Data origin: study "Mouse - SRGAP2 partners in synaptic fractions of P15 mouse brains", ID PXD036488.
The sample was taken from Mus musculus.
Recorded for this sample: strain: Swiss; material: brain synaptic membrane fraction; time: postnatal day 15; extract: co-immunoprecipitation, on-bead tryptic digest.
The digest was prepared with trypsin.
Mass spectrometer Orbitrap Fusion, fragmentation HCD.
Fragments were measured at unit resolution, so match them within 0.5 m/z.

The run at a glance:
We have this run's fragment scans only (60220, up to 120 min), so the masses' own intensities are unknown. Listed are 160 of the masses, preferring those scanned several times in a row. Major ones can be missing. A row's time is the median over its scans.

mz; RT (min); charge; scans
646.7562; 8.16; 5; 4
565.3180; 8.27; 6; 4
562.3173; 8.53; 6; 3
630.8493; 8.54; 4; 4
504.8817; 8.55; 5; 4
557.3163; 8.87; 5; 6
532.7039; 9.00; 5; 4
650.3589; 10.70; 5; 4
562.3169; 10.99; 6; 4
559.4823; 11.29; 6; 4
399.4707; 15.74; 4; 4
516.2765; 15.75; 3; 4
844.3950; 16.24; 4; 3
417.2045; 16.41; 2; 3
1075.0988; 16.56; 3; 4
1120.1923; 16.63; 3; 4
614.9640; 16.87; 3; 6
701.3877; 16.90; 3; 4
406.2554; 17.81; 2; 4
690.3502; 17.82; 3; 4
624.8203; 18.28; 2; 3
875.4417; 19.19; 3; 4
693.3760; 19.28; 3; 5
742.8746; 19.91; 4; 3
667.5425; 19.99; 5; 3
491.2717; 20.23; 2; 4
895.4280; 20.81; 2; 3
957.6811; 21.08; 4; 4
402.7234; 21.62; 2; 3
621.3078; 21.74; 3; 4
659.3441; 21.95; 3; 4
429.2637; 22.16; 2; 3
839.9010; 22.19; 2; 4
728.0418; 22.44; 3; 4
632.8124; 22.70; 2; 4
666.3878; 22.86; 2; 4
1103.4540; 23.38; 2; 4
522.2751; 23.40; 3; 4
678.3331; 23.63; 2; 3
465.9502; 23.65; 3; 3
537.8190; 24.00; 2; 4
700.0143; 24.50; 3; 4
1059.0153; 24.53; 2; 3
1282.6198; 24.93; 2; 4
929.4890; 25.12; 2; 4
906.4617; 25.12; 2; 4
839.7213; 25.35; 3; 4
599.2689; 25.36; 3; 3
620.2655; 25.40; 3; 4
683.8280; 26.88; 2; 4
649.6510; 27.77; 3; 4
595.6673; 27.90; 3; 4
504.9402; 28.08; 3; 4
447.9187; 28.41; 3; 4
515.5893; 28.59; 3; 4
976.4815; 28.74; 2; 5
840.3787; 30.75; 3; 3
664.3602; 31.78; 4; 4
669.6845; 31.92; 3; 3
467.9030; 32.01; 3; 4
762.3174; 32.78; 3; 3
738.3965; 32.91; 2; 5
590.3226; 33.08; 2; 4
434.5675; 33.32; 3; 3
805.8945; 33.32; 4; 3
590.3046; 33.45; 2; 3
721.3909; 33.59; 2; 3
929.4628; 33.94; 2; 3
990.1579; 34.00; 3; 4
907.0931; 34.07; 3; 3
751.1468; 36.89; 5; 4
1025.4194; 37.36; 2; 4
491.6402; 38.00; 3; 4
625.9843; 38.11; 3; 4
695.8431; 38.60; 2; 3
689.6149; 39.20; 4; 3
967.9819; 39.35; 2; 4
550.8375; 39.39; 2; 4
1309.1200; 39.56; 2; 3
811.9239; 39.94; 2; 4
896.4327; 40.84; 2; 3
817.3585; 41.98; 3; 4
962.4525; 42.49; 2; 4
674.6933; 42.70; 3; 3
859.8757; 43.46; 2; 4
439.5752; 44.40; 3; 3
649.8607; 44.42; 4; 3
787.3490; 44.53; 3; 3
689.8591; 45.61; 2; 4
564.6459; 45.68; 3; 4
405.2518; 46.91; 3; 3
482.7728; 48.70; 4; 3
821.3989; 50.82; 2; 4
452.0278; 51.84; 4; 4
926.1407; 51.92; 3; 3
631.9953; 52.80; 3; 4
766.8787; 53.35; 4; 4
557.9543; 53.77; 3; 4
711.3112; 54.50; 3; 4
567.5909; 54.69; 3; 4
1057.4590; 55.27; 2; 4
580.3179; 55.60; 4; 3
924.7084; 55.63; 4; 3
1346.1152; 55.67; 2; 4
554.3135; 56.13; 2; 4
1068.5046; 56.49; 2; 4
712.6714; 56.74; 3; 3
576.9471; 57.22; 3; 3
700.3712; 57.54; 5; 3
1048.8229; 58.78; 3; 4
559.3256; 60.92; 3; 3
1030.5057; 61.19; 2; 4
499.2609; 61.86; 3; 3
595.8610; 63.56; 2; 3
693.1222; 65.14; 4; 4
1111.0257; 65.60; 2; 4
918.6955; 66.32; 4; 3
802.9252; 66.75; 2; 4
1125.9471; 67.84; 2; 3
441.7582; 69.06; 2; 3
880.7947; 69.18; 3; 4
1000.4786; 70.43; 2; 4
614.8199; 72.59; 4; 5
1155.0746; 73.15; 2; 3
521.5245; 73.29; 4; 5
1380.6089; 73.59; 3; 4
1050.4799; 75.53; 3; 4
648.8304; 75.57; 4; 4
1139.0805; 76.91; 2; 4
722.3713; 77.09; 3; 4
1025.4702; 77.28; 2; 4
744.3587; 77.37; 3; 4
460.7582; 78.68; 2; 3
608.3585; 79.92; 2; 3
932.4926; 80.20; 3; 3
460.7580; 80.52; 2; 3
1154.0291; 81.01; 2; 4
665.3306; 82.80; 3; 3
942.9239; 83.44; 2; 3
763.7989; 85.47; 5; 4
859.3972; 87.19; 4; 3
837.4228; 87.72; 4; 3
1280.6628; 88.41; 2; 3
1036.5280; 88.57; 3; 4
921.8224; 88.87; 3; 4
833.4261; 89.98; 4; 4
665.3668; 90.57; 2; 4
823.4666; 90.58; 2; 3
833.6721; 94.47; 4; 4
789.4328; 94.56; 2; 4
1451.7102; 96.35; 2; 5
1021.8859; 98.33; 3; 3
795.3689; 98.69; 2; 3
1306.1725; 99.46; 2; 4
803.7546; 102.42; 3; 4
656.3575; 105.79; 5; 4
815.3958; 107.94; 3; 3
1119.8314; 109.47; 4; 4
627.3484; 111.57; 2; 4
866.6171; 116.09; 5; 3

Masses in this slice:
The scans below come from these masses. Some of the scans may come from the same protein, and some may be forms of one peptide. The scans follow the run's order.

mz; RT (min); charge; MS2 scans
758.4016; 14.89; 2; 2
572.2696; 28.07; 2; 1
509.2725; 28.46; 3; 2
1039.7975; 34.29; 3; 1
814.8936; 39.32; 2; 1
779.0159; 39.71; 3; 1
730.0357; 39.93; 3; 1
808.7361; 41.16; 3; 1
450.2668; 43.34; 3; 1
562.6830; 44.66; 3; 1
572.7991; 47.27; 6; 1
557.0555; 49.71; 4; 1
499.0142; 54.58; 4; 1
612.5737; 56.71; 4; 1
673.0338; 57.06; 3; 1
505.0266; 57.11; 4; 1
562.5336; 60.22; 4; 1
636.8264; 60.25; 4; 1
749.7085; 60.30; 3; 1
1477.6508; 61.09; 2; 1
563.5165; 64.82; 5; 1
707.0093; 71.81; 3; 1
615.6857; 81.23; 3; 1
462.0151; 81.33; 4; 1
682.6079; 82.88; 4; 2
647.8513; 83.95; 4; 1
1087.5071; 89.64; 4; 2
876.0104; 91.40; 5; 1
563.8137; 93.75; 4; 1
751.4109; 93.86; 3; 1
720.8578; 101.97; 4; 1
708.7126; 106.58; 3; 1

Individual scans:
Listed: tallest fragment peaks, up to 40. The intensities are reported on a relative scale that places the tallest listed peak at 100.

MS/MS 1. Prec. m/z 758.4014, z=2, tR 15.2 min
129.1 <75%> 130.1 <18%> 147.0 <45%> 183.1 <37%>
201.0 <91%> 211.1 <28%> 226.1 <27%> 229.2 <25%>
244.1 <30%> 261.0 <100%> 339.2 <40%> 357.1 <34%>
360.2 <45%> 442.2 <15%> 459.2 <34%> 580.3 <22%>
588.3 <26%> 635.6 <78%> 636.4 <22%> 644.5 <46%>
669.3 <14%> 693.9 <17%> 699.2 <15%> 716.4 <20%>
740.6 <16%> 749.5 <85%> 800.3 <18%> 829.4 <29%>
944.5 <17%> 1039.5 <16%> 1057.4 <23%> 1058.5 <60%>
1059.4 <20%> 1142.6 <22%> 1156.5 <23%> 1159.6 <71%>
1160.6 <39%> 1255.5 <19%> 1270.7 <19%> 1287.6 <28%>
Peak assignments: y1 at 147.0; y2 at 261.0; y3 at 360.2; y4 at 459.2; y5 at 588.3; y6 at 716.4; y7 at 829.4; y8 at 944.5; y9 at 1058.5; y10 at 1159.6; y10^2+ at 580.3; y11 at 1287.6; y11^2+ at 644.5; y12^2+ at 693.9; b2 at 229.2; b3 at 357.1; b7 at 800.3; b9 at 1057.4; b10 at 1156.5; b11 at 1255.5; y1-H2O at 129.1; y2-NH3 at 244.1; y4-NH3 at 442.2; y10-NH3 at 1142.6; y11-NH3 at 1270.7; b2-H2O at 211.1; b3-H2O at 339.2; b6-H2O at 669.3; b9-H2O at 1039.5; a2 at 201.0; precursor-H2O^2+ at 749.5; y9 13C at 1059.4; y10 13C at 1160.6
Call: EVQTNDLKEVVNK (99%)
From: Small ribosomal subunit protein eS1 (Rps3a, P97351)

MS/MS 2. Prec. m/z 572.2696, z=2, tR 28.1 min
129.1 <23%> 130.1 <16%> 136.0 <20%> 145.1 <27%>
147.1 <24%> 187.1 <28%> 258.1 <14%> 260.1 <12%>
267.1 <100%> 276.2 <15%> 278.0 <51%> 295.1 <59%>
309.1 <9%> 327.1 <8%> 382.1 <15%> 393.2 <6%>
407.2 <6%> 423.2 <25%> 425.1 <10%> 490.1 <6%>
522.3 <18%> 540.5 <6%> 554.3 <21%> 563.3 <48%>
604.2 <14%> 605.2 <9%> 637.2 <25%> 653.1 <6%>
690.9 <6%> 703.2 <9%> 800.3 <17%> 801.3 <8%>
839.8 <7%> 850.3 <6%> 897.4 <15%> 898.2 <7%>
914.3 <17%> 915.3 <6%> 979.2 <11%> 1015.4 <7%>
Peak assignments: y1 at 147.1; y2 at 276.2; y3 at 423.2; y4 at 522.3; y5 at 637.2; y6 at 800.3; y7 at 914.3; y8 at 1015.4; y1-H2O at 129.1; y2-H2O at 258.1; y7-NH3 at 897.4; b3-NH3 at 327.1; b4-NH3 at 490.1; b5-H2O at 604.2; b6-H2O at 703.2; b7-H2O at 850.3; b8-H2O at 979.2; precursor-H2O^2+ at 563.3; imm. Y at 136.0; y6 13C at 801.3; y7-NH3 13C at 898.2; y7 13C at 915.3
Call: QTNYDVFEK (99%)
From: Small ribosomal subunit protein uS15m (Mrps15, Q9DC71)

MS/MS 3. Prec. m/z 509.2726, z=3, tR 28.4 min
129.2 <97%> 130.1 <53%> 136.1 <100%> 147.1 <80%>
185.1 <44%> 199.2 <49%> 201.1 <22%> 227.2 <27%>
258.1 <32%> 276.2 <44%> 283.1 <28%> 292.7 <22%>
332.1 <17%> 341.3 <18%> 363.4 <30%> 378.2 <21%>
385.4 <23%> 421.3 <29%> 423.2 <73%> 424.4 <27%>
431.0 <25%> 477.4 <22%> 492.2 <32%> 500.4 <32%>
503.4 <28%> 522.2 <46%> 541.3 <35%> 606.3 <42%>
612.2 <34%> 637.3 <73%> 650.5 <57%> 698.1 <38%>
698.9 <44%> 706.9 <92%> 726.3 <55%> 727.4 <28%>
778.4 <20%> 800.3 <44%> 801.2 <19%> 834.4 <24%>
Against scan 2, this peptide measures about 382.27 Da heavier. The peaks in common include that scan's y1, y2, y3, y4, y5 and y6.
Peak assignments: y1 at 147.1; y2 at 276.2; y3 at 423.2; y4 at 522.2; y5 at 637.3; y6 at 800.3; y10^2+ at 650.5; y11^2+ at 706.9; b2 at 227.2; b5 at 612.2; b6 at 726.3; a2 at 199.2; imm. Y at 136.1; y3 13C at 424.4; b6 13C at 727.4; y6 13C at 801.2
Call: ILRQTNYDVFEK (99%)
From: Small ribosomal subunit protein uS15m (Mrps15, Q9DC71)

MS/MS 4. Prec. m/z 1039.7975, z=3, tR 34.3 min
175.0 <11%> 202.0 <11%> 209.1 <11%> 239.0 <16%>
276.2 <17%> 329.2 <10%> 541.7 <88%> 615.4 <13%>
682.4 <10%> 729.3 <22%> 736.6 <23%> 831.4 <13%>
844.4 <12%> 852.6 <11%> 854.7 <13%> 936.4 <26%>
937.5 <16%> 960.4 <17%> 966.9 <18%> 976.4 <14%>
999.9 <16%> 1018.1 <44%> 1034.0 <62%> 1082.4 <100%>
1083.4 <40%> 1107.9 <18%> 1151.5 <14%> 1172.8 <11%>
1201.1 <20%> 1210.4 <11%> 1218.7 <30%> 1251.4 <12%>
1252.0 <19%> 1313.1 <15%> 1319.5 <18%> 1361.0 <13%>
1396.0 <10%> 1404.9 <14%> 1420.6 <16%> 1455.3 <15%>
Peak assignments: y1 at 175.0; y2 at 276.2; y5 at 615.4; y6 at 729.3; y7 at 844.4; y9 at 1082.4; y9^2+ at 541.7; y17^2+ at 999.9; y19^2+ at 1107.9; y20^2+ at 1172.8; y21^2+ at 1201.1; y22^2+ at 1251.4; b3 at 329.2; b19^2+ at 1018.1; precursor-H2O^3+ at 1034.0; y9 13C at 1083.4
Call: VDNSSLTGESEPQTRSPDC[+31.9898]THDNPLETR (25%)
From: Sodium/potassium-transporting ATPase subunit alpha-3 (Atp1a3, Q6PIC6), if the peptide is right

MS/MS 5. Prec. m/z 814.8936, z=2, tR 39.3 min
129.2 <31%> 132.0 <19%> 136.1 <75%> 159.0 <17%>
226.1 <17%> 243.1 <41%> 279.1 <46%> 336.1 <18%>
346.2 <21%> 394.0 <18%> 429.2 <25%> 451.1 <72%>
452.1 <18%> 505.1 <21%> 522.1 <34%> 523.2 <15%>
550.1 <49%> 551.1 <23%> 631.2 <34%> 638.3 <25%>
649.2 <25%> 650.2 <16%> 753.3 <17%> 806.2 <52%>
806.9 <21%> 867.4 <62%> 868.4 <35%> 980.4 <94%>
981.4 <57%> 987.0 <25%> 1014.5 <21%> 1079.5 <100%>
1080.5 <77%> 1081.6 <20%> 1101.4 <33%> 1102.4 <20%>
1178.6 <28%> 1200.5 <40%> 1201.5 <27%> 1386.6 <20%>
Peak assignments: y3 at 346.2; y5 at 638.3; y6 at 753.3; y7 at 867.4; y8 at 980.4; y9 at 1079.5; y10 at 1178.6; b3 at 336.1; b4 at 451.1; b5 at 550.1; b6 at 649.2; b6-H2O at 631.2; a5 at 522.1; precursor-H2O^2+ at 806.2; imm. Y at 136.1; b4 13C at 452.1; b5 13C at 551.1; y7 13C at 868.4; y8 13C at 981.4; y9 13C at 1080.5
Call: GDYDVVINDYEKAK (99%)
From: Exocyst complex component 2 (Exoc2, Q9D4H1)

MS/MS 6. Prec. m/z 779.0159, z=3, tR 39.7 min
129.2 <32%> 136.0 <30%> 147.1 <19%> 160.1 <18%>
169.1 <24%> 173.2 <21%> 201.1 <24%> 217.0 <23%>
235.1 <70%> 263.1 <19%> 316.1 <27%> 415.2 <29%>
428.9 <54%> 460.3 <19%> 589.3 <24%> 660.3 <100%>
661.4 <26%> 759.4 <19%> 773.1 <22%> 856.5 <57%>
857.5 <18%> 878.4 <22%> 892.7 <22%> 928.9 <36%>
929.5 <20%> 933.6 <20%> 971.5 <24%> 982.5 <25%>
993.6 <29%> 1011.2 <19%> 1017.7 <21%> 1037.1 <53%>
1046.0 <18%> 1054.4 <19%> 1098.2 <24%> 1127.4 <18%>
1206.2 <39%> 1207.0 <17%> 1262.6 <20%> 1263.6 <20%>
Peak assignments: y1 at 147.1; y14^2+ at 878.4; y16^2+ at 993.6; y17^2+ at 1037.1; b2 at 263.1; y1-H2O at 129.2; y2-NH3 at 217.0; y5-H2O at 589.3; a2 at 235.1; b15^2+ or y15^2+ at 928.9; precursor-H2O^3+ at 773.1; imm. Y at 136.0
Call: DFSETYERYHAESLQNMSK (90%)
From: Protein HEXIM1 (Hexim1, Q8R409)

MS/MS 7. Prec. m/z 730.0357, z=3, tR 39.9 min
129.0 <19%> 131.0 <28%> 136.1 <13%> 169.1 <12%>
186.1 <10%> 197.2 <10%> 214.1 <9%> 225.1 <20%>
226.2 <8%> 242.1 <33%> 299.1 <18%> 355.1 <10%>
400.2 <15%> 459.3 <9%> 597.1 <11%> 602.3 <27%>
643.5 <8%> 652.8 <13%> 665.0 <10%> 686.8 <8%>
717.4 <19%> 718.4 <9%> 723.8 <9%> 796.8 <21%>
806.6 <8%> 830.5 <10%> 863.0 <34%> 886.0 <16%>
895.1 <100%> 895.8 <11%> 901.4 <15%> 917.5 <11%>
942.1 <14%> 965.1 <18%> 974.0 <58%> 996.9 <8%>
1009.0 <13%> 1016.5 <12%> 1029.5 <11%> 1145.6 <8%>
Peak assignments: y5 at 602.3; y6 at 717.4; y7 at 830.5; y8 at 901.4; y9 at 1016.5; y10 at 1145.6; y14^2+ at 796.8; y16^2+ at 895.1; y16^3+ at 597.1; y18^2+ at 974.0; b2 at 242.1; b3 at 299.1; b4 at 400.2; y1-H2O at 129.0; y16-H2O^2+ at 886.0; b2-NH3 at 225.1; a2 at 214.1; b18^2+ or y18-H2O^2+ at 965.1; y6 13C at 718.4
Call: LQGTPVAQM[+15.9949]TEDAIDGERLK (99%)
From: Complement C3 (C3, Q2UVX4, Bos taurus), a common contaminant

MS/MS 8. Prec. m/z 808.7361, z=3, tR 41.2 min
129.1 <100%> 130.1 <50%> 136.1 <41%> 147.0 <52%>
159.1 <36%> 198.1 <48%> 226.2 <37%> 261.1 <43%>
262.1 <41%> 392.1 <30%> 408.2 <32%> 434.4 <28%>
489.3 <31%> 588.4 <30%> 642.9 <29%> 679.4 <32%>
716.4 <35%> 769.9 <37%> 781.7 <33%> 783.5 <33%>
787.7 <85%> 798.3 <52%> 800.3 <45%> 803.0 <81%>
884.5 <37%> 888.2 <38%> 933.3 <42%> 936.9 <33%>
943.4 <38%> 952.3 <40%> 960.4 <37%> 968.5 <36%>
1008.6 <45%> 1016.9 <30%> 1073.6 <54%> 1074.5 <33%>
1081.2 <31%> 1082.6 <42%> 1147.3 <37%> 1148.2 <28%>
Relative to scan 1, this peptide measures about 908.40 Da heavier. The peaks in common include that scan's y1, y2, y5 and y6.
Peak assignments: y1 at 147.0; y2 at 261.1; y5 at 588.4; y6 at 716.4; y18^2+ at 1073.6; y19^2+ at 1147.3; b3 at 408.2; b13^2+ at 798.3; b18^2+ at 1082.6; y1-H2O at 129.1; precursor-H2O^3+ at 803.0
Call: MM[+15.9949]EIMTREVQTNDLKEVVNK (65%); or MMEIM[+15.9949]TREVQTNDLKEVVNK (20%)
From: Small ribosomal subunit protein eS1 (Rps3a, P97351)

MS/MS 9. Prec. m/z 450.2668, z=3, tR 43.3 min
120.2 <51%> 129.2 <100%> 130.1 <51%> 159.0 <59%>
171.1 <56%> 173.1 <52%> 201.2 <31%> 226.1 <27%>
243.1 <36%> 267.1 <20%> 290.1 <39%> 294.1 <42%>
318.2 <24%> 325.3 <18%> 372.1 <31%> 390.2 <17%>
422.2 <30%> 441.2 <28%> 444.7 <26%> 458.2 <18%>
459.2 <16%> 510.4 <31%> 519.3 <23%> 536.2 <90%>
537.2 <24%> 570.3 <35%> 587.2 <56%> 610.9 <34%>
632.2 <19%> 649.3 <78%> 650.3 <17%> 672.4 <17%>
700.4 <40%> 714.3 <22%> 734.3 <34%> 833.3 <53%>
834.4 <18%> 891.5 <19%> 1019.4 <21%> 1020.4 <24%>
Peak assignments: y2 at 294.1; y3 at 422.2; y4 at 536.2; y5 at 649.3; y5^2+ at 325.3; y7 at 891.5; y8 at 1020.4; y10^2+ at 610.9; b4 at 458.2; b5 at 587.2; b6 at 700.4; b4-NH3 at 441.2; b9-H2O^2+ at 519.3; a6 at 672.4; imm. F at 120.2; y4 13C at 537.2; y5 13C at 650.3
Call: KSLEELLNKFK (99%)
From: Exocyst complex component 2 (Exoc2, Q9D4H1)

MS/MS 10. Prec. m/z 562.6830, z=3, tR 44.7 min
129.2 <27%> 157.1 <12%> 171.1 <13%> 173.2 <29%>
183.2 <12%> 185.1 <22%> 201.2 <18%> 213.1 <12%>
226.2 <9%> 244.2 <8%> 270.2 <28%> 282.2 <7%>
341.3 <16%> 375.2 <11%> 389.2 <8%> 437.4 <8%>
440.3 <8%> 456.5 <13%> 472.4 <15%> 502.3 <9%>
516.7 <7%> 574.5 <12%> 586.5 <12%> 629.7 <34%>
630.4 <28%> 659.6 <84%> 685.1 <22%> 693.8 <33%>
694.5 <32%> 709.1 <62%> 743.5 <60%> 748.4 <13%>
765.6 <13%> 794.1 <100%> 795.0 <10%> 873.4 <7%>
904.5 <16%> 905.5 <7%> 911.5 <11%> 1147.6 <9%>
Peak assignments: y3 at 389.2; y4 at 502.3; y6 at 748.4; y8 at 904.5; y9^2+ at 516.7; y10 at 1147.6; y10^2+ at 574.5; y12^2+ at 659.6; y13^2+ at 709.1; y14^2+ at 765.6; y15^2+ at 794.1; b2 at 157.1; b3 at 270.2; b4^2+ at 185.1; b5 at 440.3; a4 at 341.3; a2 or y1-H2O at 129.2; y8 13C at 905.5
Call: VGLVAVDKGVFVLNKK (99%)
From: Complement C3 (C3, Q2UVX4, Bos taurus), a common contaminant

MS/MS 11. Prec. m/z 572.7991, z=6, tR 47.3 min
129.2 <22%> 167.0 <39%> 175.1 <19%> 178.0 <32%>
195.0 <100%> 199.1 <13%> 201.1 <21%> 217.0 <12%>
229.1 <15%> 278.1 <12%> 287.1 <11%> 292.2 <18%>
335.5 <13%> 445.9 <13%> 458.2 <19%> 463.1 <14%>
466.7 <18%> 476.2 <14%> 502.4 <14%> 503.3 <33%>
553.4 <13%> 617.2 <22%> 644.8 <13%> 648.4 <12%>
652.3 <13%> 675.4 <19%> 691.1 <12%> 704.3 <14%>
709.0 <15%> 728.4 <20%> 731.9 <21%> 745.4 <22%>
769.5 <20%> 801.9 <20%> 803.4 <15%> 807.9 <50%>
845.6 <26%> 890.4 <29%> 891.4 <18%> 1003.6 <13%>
Peak assignments: y1 at 175.1; y4 at 503.3; y6 at 675.4; y7 at 803.4; y8 at 890.4; y8^2+ at 445.9; y9 at 1003.6; y9^2+ at 502.4; y17^3+ at 617.2; y20^3+ at 731.9; y21^3+ at 769.5; y22^3+ at 807.9; y23^3+ at 845.6; b2 at 195.0; b7-H2O at 652.3; a2 at 167.0; b3 or b6^2+ at 292.2; y8 13C at 891.4
Call: GHPGPHSPMLDLDNDVRPSVLGHLSQTASLKR (99%)
From: Exocyst complex component 2 (Exoc2, Q9D4H1)

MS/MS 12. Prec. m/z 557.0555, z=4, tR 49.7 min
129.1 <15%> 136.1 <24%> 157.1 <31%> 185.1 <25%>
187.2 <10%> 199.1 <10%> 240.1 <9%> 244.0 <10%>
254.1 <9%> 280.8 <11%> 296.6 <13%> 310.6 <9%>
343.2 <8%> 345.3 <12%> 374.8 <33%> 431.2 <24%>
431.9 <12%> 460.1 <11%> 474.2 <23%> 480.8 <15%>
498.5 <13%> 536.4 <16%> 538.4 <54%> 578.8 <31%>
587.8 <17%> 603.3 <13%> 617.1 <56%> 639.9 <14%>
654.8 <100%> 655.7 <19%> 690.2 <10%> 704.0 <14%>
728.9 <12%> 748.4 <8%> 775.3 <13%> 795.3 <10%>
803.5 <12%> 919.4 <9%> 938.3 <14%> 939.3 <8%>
Peak assignments: y6 at 775.3; y7 at 938.3; y13^2+ at 803.5; b4^2+ at 254.1; b5^2+ at 310.6; b6 at 748.4; b6^2+ at 374.8; b7^2+ at 431.2; b8^2+ at 480.8; b9^2+ at 538.4; b10^2+ at 587.8; y1-H2O at 129.1; b5-NH3 at 603.3; b10-H2O^2+ at 578.8; imm. Y at 136.1; y7 13C at 939.3
Call: HRNVIQLVDVLYNEEKQK (99%)
From: Serine/threonine-protein kinase STK11 (Stk11, Q9WTK7)

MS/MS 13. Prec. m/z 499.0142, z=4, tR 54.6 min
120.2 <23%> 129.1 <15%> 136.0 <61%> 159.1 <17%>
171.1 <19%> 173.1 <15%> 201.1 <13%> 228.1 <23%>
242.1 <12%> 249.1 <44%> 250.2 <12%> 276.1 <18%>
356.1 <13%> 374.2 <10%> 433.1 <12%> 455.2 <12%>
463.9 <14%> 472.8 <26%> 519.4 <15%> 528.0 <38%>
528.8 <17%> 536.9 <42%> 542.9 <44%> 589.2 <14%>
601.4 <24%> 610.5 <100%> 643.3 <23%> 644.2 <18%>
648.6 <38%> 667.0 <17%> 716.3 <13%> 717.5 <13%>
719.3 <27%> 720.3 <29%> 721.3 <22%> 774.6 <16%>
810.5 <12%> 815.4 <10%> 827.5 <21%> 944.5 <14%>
Peak assignments: y6 at 716.3; y7 at 815.4; y8 at 944.5; y9^2+ at 536.9; y10^2+ at 610.5; y11^2+ at 667.0; y12^2+ at 717.5; y14^2+ at 810.5; b2 at 159.1; b4 at 374.2; y1-H2O at 129.1; y9-H2O^2+ at 528.0; b4-H2O at 356.1; b7-H2O at 643.3; y8^2+ or y12-H2O^3+ at 472.8; imm. F at 120.2
Call: ASNTADTLFQEVLGRKDK (99%)
From: Exocyst complex component 2 (Exoc2, Q9D4H1)

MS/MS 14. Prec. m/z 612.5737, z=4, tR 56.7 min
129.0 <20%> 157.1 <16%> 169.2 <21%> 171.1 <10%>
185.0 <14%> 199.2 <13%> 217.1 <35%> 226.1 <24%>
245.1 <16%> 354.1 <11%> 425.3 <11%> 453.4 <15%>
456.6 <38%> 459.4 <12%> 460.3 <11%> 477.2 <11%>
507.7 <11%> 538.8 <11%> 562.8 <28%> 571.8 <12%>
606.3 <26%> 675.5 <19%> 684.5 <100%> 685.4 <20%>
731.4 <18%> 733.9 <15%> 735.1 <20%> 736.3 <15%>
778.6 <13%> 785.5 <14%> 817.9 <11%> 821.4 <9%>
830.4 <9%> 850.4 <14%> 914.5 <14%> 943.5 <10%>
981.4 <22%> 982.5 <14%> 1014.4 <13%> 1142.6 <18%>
Peak assignments: y6 at 731.4; y7 at 830.4; y8 at 943.5; y9 at 1014.4; y9^2+ at 507.7; y10 at 1142.6; y10^2+ at 571.8; y12^2+ at 684.5; y12^3+ at 456.6; y13^2+ at 733.9; y19^3+ at 735.1; b2 at 245.1; b7 at 850.4; b8 at 981.4; y1-H2O at 129.0; y10-H2O^2+ at 562.8; y12-H2O^2+ at 675.5; a2 at 217.1; b8 13C at 982.5
Call: IMESFKNMVPQQALVIREGEK (99%)
From: Sodium/potassium-transporting ATPase subunit alpha-3 (Atp1a3, Q6PIC6)

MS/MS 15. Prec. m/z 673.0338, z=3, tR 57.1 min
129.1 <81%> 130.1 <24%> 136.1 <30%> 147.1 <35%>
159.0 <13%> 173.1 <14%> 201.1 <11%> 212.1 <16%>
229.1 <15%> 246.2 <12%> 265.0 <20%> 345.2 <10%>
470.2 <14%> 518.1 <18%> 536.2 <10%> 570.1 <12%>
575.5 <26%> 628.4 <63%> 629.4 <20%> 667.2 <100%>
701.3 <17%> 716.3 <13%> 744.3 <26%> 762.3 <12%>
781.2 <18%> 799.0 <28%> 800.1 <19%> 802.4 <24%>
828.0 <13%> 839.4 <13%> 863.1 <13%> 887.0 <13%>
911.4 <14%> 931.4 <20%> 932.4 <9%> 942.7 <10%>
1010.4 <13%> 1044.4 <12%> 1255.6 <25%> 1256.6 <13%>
Peak assignments: y1 at 147.1; y2 at 246.2; y3 at 345.2; y3^2+ at 173.1; y7 at 802.4; y8 at 931.4; y9 at 1044.4; y11 at 1255.6; y11^2+ at 628.4; y14^2+ at 799.0; y15^2+ at 863.1; b4 at 536.2; b6 at 762.3; y1-H2O at 129.1; y2-NH3 at 229.1; b4-H2O at 518.1; b6-H2O at 744.3; b14-H2O^2+ at 828.0; a2 at 265.0; precursor-H2O^3+ at 667.2; imm. Y at 136.1; y8 13C at 932.4; y11 13C at 1256.6
Call: EYKDIIPNIEKVDDVVK (99%)
From: Small ribosomal subunit protein uS15m (Mrps15, Q9DC71)

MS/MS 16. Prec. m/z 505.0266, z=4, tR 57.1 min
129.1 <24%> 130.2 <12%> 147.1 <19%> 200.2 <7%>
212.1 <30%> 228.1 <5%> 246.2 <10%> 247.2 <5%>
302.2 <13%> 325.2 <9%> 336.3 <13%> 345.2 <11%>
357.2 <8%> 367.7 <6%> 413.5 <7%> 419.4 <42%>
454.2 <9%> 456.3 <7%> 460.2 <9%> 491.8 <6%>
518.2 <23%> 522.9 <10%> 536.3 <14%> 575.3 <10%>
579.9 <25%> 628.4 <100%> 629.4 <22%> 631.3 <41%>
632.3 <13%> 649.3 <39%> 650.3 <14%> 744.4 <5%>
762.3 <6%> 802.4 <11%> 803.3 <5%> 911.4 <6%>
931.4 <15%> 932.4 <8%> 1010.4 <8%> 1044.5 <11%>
Same neutral mass as scan 15, at another charge and at about the same time. The peaks in common include scan 15's b6, y1, y2, y3, y7, y8, y9 and y11^2+.
Peak assignments: y1 at 147.1; y2 at 246.2; y3 at 345.2; y4 at 460.2; y5 at 575.3; y7 at 802.4; y8 at 931.4; y9 at 1044.5; y9^2+ at 522.9; y10^2+ at 579.9; y11^2+ at 628.4; y11^3+ at 419.4; b4 at 536.3; b5 at 649.3; b5^2+ at 325.2; b6 at 762.3; y1-H2O at 129.1; y2-H2O at 228.1; b4-H2O at 518.2; b5-H2O at 631.3; b6-H2O at 744.4; b5 13C at 650.3; y7 13C at 803.3; y8 13C at 932.4
Call: EYKDIIPNIEKVDDVVK (99%)
From: Small ribosomal subunit protein uS15m (Mrps15, Q9DC71)

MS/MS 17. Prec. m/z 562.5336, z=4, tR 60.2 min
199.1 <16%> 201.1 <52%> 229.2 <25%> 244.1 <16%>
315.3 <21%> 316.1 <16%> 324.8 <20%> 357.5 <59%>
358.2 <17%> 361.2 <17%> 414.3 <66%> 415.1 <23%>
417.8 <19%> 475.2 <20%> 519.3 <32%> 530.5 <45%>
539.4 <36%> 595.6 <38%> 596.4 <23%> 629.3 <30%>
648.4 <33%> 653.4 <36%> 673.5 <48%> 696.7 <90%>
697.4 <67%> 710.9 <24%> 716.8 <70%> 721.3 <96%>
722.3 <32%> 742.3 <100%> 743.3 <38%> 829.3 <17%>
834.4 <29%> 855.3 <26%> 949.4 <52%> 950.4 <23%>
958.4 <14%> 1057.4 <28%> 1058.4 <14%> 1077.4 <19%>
Peak assignments: y4 at 519.3; y6 at 721.3; y6^2+ at 361.2; y7 at 834.4; y7^2+ at 417.8; y8 at 949.4; y8^2+ at 475.2; y9 at 1077.4; y9^2+ at 539.4; y10^2+ at 595.6; y11^2+ at 653.4; y12^2+ at 696.7; y18^3+ at 716.8; b2 at 229.2; b3 at 358.2; b5 at 629.3; b5^2+ at 315.3; b6 at 742.3; b7 at 855.3; b9 at 1057.4; a2 at 201.1; y6 13C at 722.3; b6 13C at 743.3; y8 13C at 950.4; b9 13C at 1058.4
Call: VEERDLLSDLQDISDSERK (99%)
From: Cyclin-dependent kinase 11B (Cdk11b, P24788)

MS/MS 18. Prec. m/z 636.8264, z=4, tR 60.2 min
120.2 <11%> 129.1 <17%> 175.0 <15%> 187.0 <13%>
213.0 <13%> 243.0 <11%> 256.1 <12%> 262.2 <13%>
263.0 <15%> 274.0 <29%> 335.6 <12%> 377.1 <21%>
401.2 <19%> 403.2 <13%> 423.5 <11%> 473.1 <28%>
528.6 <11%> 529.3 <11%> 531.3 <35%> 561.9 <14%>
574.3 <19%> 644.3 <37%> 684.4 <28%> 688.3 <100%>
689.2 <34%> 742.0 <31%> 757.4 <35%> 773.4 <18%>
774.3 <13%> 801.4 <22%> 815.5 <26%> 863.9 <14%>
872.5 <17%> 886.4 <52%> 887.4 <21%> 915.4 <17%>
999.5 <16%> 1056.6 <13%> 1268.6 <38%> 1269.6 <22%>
Peak assignments: y4^2+ at 256.1; y7 at 886.4; y8 at 999.5; y9 at 1056.6; y11 at 1268.6; y11^3+ at 423.5; y12^2+ at 684.4; y13^2+ at 742.0; y14^2+ at 815.5; y15^2+ at 872.5; b5 at 473.1; b6 at 574.3; b7 at 688.3; b8 at 801.4; b8^2+ at 401.2; b9 at 915.4; a3 at 243.0; a1 or y1-H2O at 129.1; y6 or b15^2+ at 773.4; imm. F at 120.2; b7 13C at 689.2; y7 13C at 887.4; y11 13C at 1269.6
Call: RGGSDTNLNFDVPDGILDFHKVK (99%)
From: Transmembrane and coiled-coil domain protein 3 (Tmcc3, Q8R310)

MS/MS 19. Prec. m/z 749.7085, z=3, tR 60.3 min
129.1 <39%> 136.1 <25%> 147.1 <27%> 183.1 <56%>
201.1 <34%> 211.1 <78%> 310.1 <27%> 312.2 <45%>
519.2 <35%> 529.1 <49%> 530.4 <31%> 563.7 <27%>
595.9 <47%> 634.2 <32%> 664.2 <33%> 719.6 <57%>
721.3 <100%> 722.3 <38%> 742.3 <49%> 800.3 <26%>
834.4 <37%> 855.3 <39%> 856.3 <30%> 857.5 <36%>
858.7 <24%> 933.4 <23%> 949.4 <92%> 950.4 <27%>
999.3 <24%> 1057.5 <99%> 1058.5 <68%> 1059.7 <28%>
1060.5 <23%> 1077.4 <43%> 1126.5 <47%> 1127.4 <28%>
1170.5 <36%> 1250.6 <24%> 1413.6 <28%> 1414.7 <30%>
The same neutral mass as scan 17, in a different charge state and at about the same time. Shared peaks include that scan's b7, b9, y4, y6, y7, y8, y9 and y10^2+.
Peak assignments: y1 at 147.1; y4 at 519.2; y5 at 634.2; y6 at 721.3; y7 at 834.4; y8 at 949.4; y9 at 1077.4; y10^2+ at 595.9; b6 at 742.3; b7 at 855.3; b9 at 1057.5; b9^2+ at 529.1; b10 at 1170.5; b12 at 1413.6; y1-H2O at 129.1; b2-H2O at 211.1; a2 at 201.1; y6 13C at 722.3; y8 13C at 950.4; b9 13C at 1058.5; b12 13C at 1414.7
Call: VEERDLLSDLQDISDSERK (99%)
From: Cyclin-dependent kinase 11B (Cdk11b, P24788)

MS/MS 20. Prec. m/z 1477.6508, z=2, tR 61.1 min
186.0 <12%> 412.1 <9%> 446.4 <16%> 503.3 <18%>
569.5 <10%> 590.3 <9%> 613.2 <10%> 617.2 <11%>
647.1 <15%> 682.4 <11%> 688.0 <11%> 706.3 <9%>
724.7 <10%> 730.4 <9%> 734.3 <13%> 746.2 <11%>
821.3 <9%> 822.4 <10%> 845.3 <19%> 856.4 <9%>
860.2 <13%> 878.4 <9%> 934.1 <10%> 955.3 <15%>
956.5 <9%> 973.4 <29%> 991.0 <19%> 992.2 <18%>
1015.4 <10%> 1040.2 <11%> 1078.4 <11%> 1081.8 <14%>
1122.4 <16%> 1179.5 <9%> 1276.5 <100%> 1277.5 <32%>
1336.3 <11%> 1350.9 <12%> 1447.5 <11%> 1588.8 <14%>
Peak assignments: y4 at 446.4; y5 at 503.3; y6 at 590.3; y7 at 647.1; y8 at 734.3; y9 at 821.3; y10 at 878.4; y12 at 1122.4; y13 at 1179.5; y14 at 1276.5; b6 at 617.2; b7 at 730.4; b8 at 845.3; b9 at 973.4; b9-H2O at 955.3; b9-H2O 13C at 956.5; y14 13C at 1277.5
Call: VSVDSELDQPSTSMSDPGPFGSSGSGPSSR (99%)
From: Rab11 family-interacting protein 5 (Rab11fip5, Q6ZQ33)

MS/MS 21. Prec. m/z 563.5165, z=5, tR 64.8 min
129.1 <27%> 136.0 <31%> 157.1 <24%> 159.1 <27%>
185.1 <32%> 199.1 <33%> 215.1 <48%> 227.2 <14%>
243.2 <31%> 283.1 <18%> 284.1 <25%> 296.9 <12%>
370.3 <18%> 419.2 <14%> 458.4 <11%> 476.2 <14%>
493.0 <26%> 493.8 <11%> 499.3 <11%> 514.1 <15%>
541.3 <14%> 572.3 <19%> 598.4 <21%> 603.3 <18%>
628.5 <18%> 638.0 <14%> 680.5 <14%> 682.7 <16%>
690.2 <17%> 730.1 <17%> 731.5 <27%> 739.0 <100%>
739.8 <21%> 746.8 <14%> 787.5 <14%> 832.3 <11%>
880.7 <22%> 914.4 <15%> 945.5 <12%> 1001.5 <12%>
Peak assignments: y4 at 476.2; y8 at 945.5; y10^2+ at 598.4; y13^2+ at 739.0; y14^2+ at 832.3; y15^2+ at 880.7; y18^2+ at 1001.5; b2 at 243.2; y1-H2O at 129.1; y13-H2O^2+ at 730.1; a2 at 215.1; imm. W at 159.1
Call: LELETVKAVAPWPALHININKAEEK (90%)
From: Erythrocyte membrane protein band 4.1 like 4b (Epb41l4b, A2ALK6)

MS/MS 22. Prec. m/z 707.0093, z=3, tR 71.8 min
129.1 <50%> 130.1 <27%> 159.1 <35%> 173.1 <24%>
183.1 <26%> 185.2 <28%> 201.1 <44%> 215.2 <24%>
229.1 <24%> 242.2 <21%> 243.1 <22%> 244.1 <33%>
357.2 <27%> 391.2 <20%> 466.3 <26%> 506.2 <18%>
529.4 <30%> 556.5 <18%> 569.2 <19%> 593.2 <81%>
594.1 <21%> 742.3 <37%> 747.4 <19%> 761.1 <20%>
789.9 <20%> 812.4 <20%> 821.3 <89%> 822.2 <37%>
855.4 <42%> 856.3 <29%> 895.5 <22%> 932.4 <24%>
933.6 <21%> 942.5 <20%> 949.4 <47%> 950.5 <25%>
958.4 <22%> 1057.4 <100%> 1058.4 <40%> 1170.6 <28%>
Against scan 19, this peptide measures about 128.10 Da lighter. Shared peaks include that scan's b6, b7, b9, b9^2+ and b10. Moved by the same mass: scan 19's y4 to 391.2 (y3 here), y5 to 506.2 (y4 here), y6 to 593.2 (y5 here), y8 to 821.3 (y7 here), y9 to 949.4 (y8 here).
Peak assignments: y3 at 391.2; y4 at 506.2; y5 at 593.2; y7 at 821.3; y8 at 949.4; b2 at 229.1; b6 at 742.3; b7 at 855.4; b8 at 942.5; b9 at 1057.4; b9^2+ at 529.4; b10 at 1170.6; y8-NH3 at 932.4; a2 at 201.1; y5 13C at 594.1; y7 13C at 822.2; b7 13C at 856.3; y8 13C at 950.5; b9 13C at 1058.4
Call: VEERDLLSDLQDISDSER (99%)
From: Cyclin-dependent kinase 11B (Cdk11b, P24788)

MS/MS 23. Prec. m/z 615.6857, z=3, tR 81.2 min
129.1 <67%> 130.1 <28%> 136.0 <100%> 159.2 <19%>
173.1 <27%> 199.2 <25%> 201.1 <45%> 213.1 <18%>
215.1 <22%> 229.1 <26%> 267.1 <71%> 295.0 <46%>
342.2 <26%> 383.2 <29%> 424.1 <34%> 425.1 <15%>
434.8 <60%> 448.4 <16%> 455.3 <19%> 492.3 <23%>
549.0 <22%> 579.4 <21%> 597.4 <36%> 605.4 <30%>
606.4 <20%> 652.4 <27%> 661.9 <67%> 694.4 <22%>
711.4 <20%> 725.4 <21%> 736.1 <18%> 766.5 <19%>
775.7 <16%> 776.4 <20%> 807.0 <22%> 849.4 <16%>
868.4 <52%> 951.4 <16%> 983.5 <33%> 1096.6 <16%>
Peak assignments: y7 at 868.4; y7^2+ at 434.8; y8 at 983.5; y8^2+ at 492.3; y9 at 1096.6; y9^2+ at 549.0; y10^2+ at 605.4; y11^2+ at 661.9; y12^2+ at 711.4; y13^2+ at 776.4; y14^2+ at 849.4; b2 at 295.0; b3 at 424.1; y3-NH3 at 342.2; a2 at 267.1
Call: FFEVILIDPFHKAIR (99%)
From: Large ribosomal subunit protein eL15 (Rpl15, Q9CZM2)

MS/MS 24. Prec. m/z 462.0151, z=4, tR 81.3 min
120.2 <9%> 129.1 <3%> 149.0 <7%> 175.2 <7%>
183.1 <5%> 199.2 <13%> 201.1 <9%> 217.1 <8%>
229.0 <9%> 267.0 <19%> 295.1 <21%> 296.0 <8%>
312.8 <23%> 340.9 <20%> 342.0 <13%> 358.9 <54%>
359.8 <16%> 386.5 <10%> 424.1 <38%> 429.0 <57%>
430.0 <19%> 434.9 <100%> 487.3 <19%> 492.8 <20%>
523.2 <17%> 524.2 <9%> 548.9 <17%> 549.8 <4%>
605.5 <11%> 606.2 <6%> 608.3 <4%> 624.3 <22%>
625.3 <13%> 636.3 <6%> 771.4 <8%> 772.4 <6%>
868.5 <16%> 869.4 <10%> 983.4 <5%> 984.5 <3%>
Same neutral mass as scan 23, at another charge and at about the same time. Recurring here: scan 23's b2, b3, y7, y7^2+, y8, y9^2+ and y10^2+.
Peak assignments: y1 at 175.2; y4 at 487.3; y5 at 624.3; y5^2+ at 312.8; y6 at 771.4; y6^2+ at 386.5; y7 at 868.5; y7^2+ at 434.9; y8 at 983.4; y9^2+ at 548.9; y10^2+ at 605.5; b2 at 295.1; b3 at 424.1; b4 at 523.2; b5 at 636.3; y5-H2O at 606.2; a2 at 267.0; a5 at 608.3; y7 13C at 869.4; y8 13C at 984.5
Call: FFEVILIDPFHKAIR (99%)
From: Large ribosomal subunit protein eL15 (Rpl15, Q9CZM2)

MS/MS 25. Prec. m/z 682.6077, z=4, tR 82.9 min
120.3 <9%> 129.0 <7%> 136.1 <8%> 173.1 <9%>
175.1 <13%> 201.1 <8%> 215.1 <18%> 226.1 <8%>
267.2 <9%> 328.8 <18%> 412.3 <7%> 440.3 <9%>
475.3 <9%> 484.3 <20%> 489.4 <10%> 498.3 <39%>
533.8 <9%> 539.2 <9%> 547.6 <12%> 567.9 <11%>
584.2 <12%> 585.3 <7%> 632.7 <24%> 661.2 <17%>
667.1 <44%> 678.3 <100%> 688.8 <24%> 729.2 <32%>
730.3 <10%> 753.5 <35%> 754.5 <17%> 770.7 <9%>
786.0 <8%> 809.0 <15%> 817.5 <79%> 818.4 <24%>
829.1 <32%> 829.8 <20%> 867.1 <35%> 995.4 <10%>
Peak assignments: y1 at 175.1; y5^2+ at 328.8; y9^2+ at 567.9; y11^2+ at 688.8; y12^2+ at 753.5; y13^2+ at 817.5; y14^2+ at 867.1; y16^3+ at 667.1; y20^3+ at 829.1; b6 at 729.2; b8 at 995.4; b8^2+ at 498.3; b9^2+ at 547.6; b2-NH3 at 226.1; b4-H2O at 440.3; a2 at 215.1; precursor-H2O^4+ at 678.3; imm. Y at 136.1; b6 13C at 730.3
Call: ELSQRDEHVQELESYIDRLLVR (99%)
From: Rab11 family-interacting protein 5 (Rab11fip5, Q6ZQ33)

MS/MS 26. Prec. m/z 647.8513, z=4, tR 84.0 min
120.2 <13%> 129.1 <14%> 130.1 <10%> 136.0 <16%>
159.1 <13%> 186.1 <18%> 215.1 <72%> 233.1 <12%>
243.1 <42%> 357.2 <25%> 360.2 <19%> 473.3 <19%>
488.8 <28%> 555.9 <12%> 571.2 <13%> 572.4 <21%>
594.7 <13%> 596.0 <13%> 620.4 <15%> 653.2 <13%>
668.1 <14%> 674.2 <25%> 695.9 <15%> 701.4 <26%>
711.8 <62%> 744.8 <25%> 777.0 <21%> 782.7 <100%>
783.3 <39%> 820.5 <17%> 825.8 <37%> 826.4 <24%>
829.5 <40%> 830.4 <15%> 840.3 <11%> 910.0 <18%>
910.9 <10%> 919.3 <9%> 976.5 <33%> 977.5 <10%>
Peak assignments: y3 at 360.2; y4 at 473.3; y5 at 572.4; y6 at 701.4; y7 at 829.5; y8 at 976.5; y8^2+ at 488.8; y11^2+ at 653.2; y15^2+ at 840.3; y18^3+ at 674.2; y19^3+ at 711.8; y20^3+ at 744.8; y21^3+ at 782.7; y22^3+ at 825.8; b2 at 243.1; b3 at 357.2; y1-H2O at 129.1; a2 at 215.1; imm. F at 120.2; y7 13C at 830.4; y8 13C at 977.5
Call: LENVLNRASNTADTLFQEVLGRK (99%)
From: Exocyst complex component 2 (Exoc2, Q9D4H1)

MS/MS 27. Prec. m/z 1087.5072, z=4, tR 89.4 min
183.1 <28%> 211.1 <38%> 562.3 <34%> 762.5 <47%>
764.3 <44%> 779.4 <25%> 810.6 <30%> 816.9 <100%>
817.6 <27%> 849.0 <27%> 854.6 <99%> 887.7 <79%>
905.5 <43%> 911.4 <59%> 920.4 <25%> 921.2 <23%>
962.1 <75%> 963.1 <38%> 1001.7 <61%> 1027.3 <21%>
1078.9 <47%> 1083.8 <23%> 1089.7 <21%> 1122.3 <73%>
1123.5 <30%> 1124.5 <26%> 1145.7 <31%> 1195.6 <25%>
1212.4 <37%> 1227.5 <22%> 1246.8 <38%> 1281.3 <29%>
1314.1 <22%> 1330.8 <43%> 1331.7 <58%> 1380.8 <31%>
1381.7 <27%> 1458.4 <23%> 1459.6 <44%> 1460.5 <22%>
Peak assignments: no assignments
Call: none found

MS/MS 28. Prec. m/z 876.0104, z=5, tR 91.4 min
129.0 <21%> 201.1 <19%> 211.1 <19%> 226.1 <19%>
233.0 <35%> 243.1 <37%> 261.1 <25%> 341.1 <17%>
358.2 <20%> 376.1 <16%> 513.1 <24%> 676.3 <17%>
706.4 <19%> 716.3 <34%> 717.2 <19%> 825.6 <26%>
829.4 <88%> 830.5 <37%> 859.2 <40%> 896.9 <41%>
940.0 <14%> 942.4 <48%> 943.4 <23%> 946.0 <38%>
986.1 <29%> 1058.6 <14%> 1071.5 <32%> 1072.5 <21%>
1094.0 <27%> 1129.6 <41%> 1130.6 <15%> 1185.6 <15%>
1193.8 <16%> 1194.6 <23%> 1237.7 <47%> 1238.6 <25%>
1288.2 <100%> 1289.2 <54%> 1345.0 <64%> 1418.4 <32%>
Peak assignments: y2 at 261.1; y3 at 376.1; y4 at 513.1; y5 at 676.3; y15^2+ at 986.1; y17^2+ at 1094.0; y18^2+ at 1129.6; y19^2+ at 1193.8; y20^2+ at 1237.7; y20^3+ at 825.6; y21^2+ at 1288.2; y21^3+ at 859.2; y22^2+ at 1345.0; y22^3+ at 896.9; y23^2+ at 1418.4; y23^3+ at 946.0; b6 at 716.3; b7 at 829.4; b8 at 942.4; b9 at 1071.5; b10 at 1185.6; y2-H2O at 243.1; y23-H2O^3+ or y23-NH3^3+ at 940.0; b6 13C at 717.2; b7 13C at 830.5; b8 13C at 943.4; b9 13C at 1072.5
Call: KLSEEEILENQDLFLTSEATDYGRQLHDDYFYHDEL (90%)
From: Reticulocalbin-2 (Rcn2, Q8BP92)

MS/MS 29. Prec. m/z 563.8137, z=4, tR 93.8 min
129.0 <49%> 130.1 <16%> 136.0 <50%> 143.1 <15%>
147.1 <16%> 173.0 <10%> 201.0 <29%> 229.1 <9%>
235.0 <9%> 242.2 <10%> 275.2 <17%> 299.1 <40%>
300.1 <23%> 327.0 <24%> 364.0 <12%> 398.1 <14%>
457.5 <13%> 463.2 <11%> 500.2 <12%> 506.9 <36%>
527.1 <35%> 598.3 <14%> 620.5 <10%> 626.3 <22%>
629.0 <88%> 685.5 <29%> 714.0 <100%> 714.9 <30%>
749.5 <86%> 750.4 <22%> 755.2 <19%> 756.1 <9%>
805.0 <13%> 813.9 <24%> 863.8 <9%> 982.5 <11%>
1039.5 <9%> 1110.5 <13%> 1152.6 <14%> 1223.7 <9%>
Peak assignments: y1 at 147.1; y2 at 275.2; y8^2+ at 506.9; y10^2+ at 629.0; y11^2+ at 685.5; y11^3+ at 457.5; y12^2+ at 714.0; y13^2+ at 749.5; y13^3+ at 500.2; y14^2+ at 813.9; y15^2+ at 863.8; b2 at 327.0; b3 at 398.1; b4 at 527.1; b5 at 626.3; y1-H2O at 129.0; y14-H2O^2+ at 805.0; a2 at 299.1; a5 at 598.3; b6 or b13^2+ at 755.2; imm. Y at 136.0
Call: YYAEVEAGIEDLRELLLKK (90%)
From: Exocyst complex component 2 (Exoc2, Q9D4H1)

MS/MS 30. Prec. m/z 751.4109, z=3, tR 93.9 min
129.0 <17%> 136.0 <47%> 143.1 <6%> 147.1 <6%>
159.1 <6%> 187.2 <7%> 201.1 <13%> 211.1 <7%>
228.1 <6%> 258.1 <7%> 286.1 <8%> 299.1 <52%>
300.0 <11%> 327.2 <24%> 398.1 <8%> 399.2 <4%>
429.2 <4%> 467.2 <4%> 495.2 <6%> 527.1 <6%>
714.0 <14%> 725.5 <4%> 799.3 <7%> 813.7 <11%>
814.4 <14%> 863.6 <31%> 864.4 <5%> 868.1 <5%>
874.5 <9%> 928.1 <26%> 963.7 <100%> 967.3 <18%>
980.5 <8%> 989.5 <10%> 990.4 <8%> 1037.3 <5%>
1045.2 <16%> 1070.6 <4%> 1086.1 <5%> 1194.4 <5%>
The same neutral mass as scan 29, in a different charge state and at about the same time. Recurring here: scan 29's b2, b3, b4, y1, y12^2+, y14^2+ and y15^2+.
Peak assignments: y1 at 147.1; y12^2+ at 714.0; y14^2+ at 814.4; y15^2+ at 863.6; y16^2+ at 928.1; y17^2+ at 963.7; y18^2+ at 1045.2; b2 at 327.2; b3 at 398.1; b4 at 527.1; b17^2+ at 989.5; y1-H2O at 129.0; y2-NH3 at 258.1; y6-H2O at 725.5; b17-H2O^2+ at 980.5; a2 at 299.1; imm. Y at 136.0
Call: YYAEVEAGIEDLRELLLKK (90%)
From: Exocyst complex component 2 (Exoc2, Q9D4H1)

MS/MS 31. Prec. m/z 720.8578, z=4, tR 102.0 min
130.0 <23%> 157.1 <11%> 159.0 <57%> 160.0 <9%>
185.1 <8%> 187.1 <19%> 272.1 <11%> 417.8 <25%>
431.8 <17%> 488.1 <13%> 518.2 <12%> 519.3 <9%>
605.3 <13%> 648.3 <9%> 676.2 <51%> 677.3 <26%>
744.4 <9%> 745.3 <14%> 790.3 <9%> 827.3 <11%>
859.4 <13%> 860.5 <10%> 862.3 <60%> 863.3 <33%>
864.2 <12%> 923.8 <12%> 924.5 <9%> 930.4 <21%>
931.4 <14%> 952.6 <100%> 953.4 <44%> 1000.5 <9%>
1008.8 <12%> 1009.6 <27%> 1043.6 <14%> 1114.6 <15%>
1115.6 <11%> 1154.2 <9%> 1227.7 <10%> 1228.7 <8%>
Peak assignments: y4 at 518.2; y6 at 744.4; y7 at 859.4; y8 at 930.4; y9 at 1043.6; y10 at 1114.6; y11 at 1227.7; b5 at 605.3; b6 at 676.2; b7 at 862.3; b7^2+ at 431.8; b15^2+ at 827.3; y1-NH3 at 130.0; a6 at 648.3; b4-H2O or b8^2+ at 488.1; imm. W at 159.0; b6 13C at 677.3; b7 13C at 863.3; y8 13C at 931.4; y10 13C at 1115.6; y11 13C at 1228.7
Call: AYRDVAWLGDCDQGCLALADLLGWKK (90%)
From: NAD-dependent protein deacetylase sirtuin-2 (Sirt2, Q8VDQ8)

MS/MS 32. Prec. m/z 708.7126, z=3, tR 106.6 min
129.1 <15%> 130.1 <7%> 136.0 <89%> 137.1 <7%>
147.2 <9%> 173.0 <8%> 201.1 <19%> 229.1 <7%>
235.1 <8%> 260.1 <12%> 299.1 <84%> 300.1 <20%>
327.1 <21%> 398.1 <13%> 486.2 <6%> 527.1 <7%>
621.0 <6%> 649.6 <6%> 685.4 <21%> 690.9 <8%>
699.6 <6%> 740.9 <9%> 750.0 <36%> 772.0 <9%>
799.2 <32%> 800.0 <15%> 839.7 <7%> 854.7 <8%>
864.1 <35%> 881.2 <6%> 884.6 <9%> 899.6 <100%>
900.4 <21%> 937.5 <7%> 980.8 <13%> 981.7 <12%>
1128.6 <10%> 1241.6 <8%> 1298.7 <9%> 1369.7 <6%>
Relative to scan 30, this peptide measures about 128.09 Da lighter. Recurring here: that scan's b2, b3, b4 and y1. Shifted by that mass, divided by the ion's charge: scan 30's y14^2+ to 750.0 (y13^2+ here), y15^2+ to 799.2 (y14^2+ here), y16^2+ to 864.1 (y15^2+ here), y17^2+ to 899.6 (y16^2+ here).
Peak assignments: y1 at 147.2; y2 at 260.1; y4 at 486.2; y7 at 884.6; y9 at 1128.6; y10 at 1241.6; y11 at 1298.7; y12 at 1369.7; y12^2+ at 685.4; y13^2+ at 750.0; y14^2+ at 799.2; y15^2+ at 864.1; y16^2+ at 899.6; b2 at 327.1; b3 at 398.1; b4 at 527.1; b11^2+ at 621.0; y1-H2O at 129.1; y13-H2O^2+ at 740.9; a2 at 299.1; imm. Y at 136.0
Call: YYAEVEAGIEDLRELLLK (99%)
From: Exocyst complex component 2 (Exoc2, Q9D4H1)

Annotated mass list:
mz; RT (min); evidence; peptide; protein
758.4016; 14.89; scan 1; EVQTNDLKEVVNK; Rps3a
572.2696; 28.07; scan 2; QTNYDVFEK; Mrps15
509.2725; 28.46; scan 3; ILRQTNYDVFEK; Mrps15
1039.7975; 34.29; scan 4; VDNSSLTGESEPQTRSPDC[+31.9898]THDNPLETR (only a guess); Atp1a3, if the peptide is right
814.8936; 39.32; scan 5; GDYDVVINDYEKAK; Exoc2
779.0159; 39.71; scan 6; DFSETYERYHAESLQNMSK; Hexim1
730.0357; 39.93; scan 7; LQGTPVAQM[+15.9949]TEDAIDGERLK; C3 of Bos taurus, a contaminant
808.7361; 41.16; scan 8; MM[+15.9949]EIMTREVQTNDLKEVVNK (site uncertain); Rps3a
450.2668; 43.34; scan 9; KSLEELLNKFK; Exoc2
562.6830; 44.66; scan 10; VGLVAVDKGVFVLNKK; C3 of Bos taurus, a contaminant
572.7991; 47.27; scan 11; GHPGPHSPMLDLDNDVRPSVLGHLSQTASLKR; Exoc2
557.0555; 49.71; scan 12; HRNVIQLVDVLYNEEKQK; Stk11
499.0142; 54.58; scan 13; ASNTADTLFQEVLGRKDK; Exoc2
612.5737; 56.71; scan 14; IMESFKNMVPQQALVIREGEK; Atp1a3
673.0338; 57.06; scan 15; EYKDIIPNIEKVDDVVK; Mrps15
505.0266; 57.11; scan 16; EYKDIIPNIEKVDDVVK; Mrps15
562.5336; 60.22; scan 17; VEERDLLSDLQDISDSERK; Cdk11b
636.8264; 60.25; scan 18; RGGSDTNLNFDVPDGILDFHKVK; Tmcc3
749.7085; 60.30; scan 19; VEERDLLSDLQDISDSERK; Cdk11b
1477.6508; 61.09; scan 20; VSVDSELDQPSTSMSDPGPFGSSGSGPSSR; Rab11fip5
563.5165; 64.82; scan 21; LELETVKAVAPWPALHININKAEEK; Epb41l4b
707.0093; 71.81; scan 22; VEERDLLSDLQDISDSER; Cdk11b
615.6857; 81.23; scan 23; FFEVILIDPFHKAIR; Rpl15
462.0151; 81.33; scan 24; FFEVILIDPFHKAIR; Rpl15
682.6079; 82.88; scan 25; ELSQRDEHVQELESYIDRLLVR; Rab11fip5
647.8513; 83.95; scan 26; LENVLNRASNTADTLFQEVLGRK; Exoc2
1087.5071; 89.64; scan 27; unknown; -
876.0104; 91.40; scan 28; KLSEEEILENQDLFLTSEATDYGRQLHDDYFYHDEL; Rcn2
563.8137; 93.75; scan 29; YYAEVEAGIEDLRELLLKK; Exoc2
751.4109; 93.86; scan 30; YYAEVEAGIEDLRELLLKK; Exoc2
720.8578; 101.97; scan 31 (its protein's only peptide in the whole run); AYRDVAWLGDCDQGCLALADLLGWKK; Sirt2 (rests on one peptide)
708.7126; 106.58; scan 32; YYAEVEAGIEDLRELLLK; Exoc2

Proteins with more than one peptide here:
- Scans 1 and 8: 2 peptides of Small ribosomal subunit protein eS1 (Rps3a, P97351). These scans cover residues 168-187 of its 264 residues.
- Scans 2, 3, 15 and 16: 3 peptides of Small ribosomal subunit protein uS15m (Mrps15, Q9DC71). These scans cover residues 75-91 and 170-181 of its 258 residues.
- Scans 5, 9, 11, 13, 26, 29, 30 and 32: 7 peptides of Exocyst complex component 2 (Exoc2, Q9D4H1). These scans cover residues 242-266, 297-310, 324-342, 398-429 and 894-904 of its 924 residues.
- Scans 7 and 10: 2 peptides of Complement C3 (C3, Q2UVX4, Bos taurus), a common contaminant. These scans cover residues 591-606 and 981-1000 of its 1661 residues.
- Scans 17, 19 and 22: 2 peptides of Cyclin-dependent kinase 11B (Cdk11b, P24788). These scans cover residues 257-275 of its 784 residues.
- Scans 20 and 25: 2 peptides of Rab11 family-interacting protein 5 (Rab11fip5, Q6ZQ33). These scans cover residues 736-765 and 1315-1336 of its 1353 residues.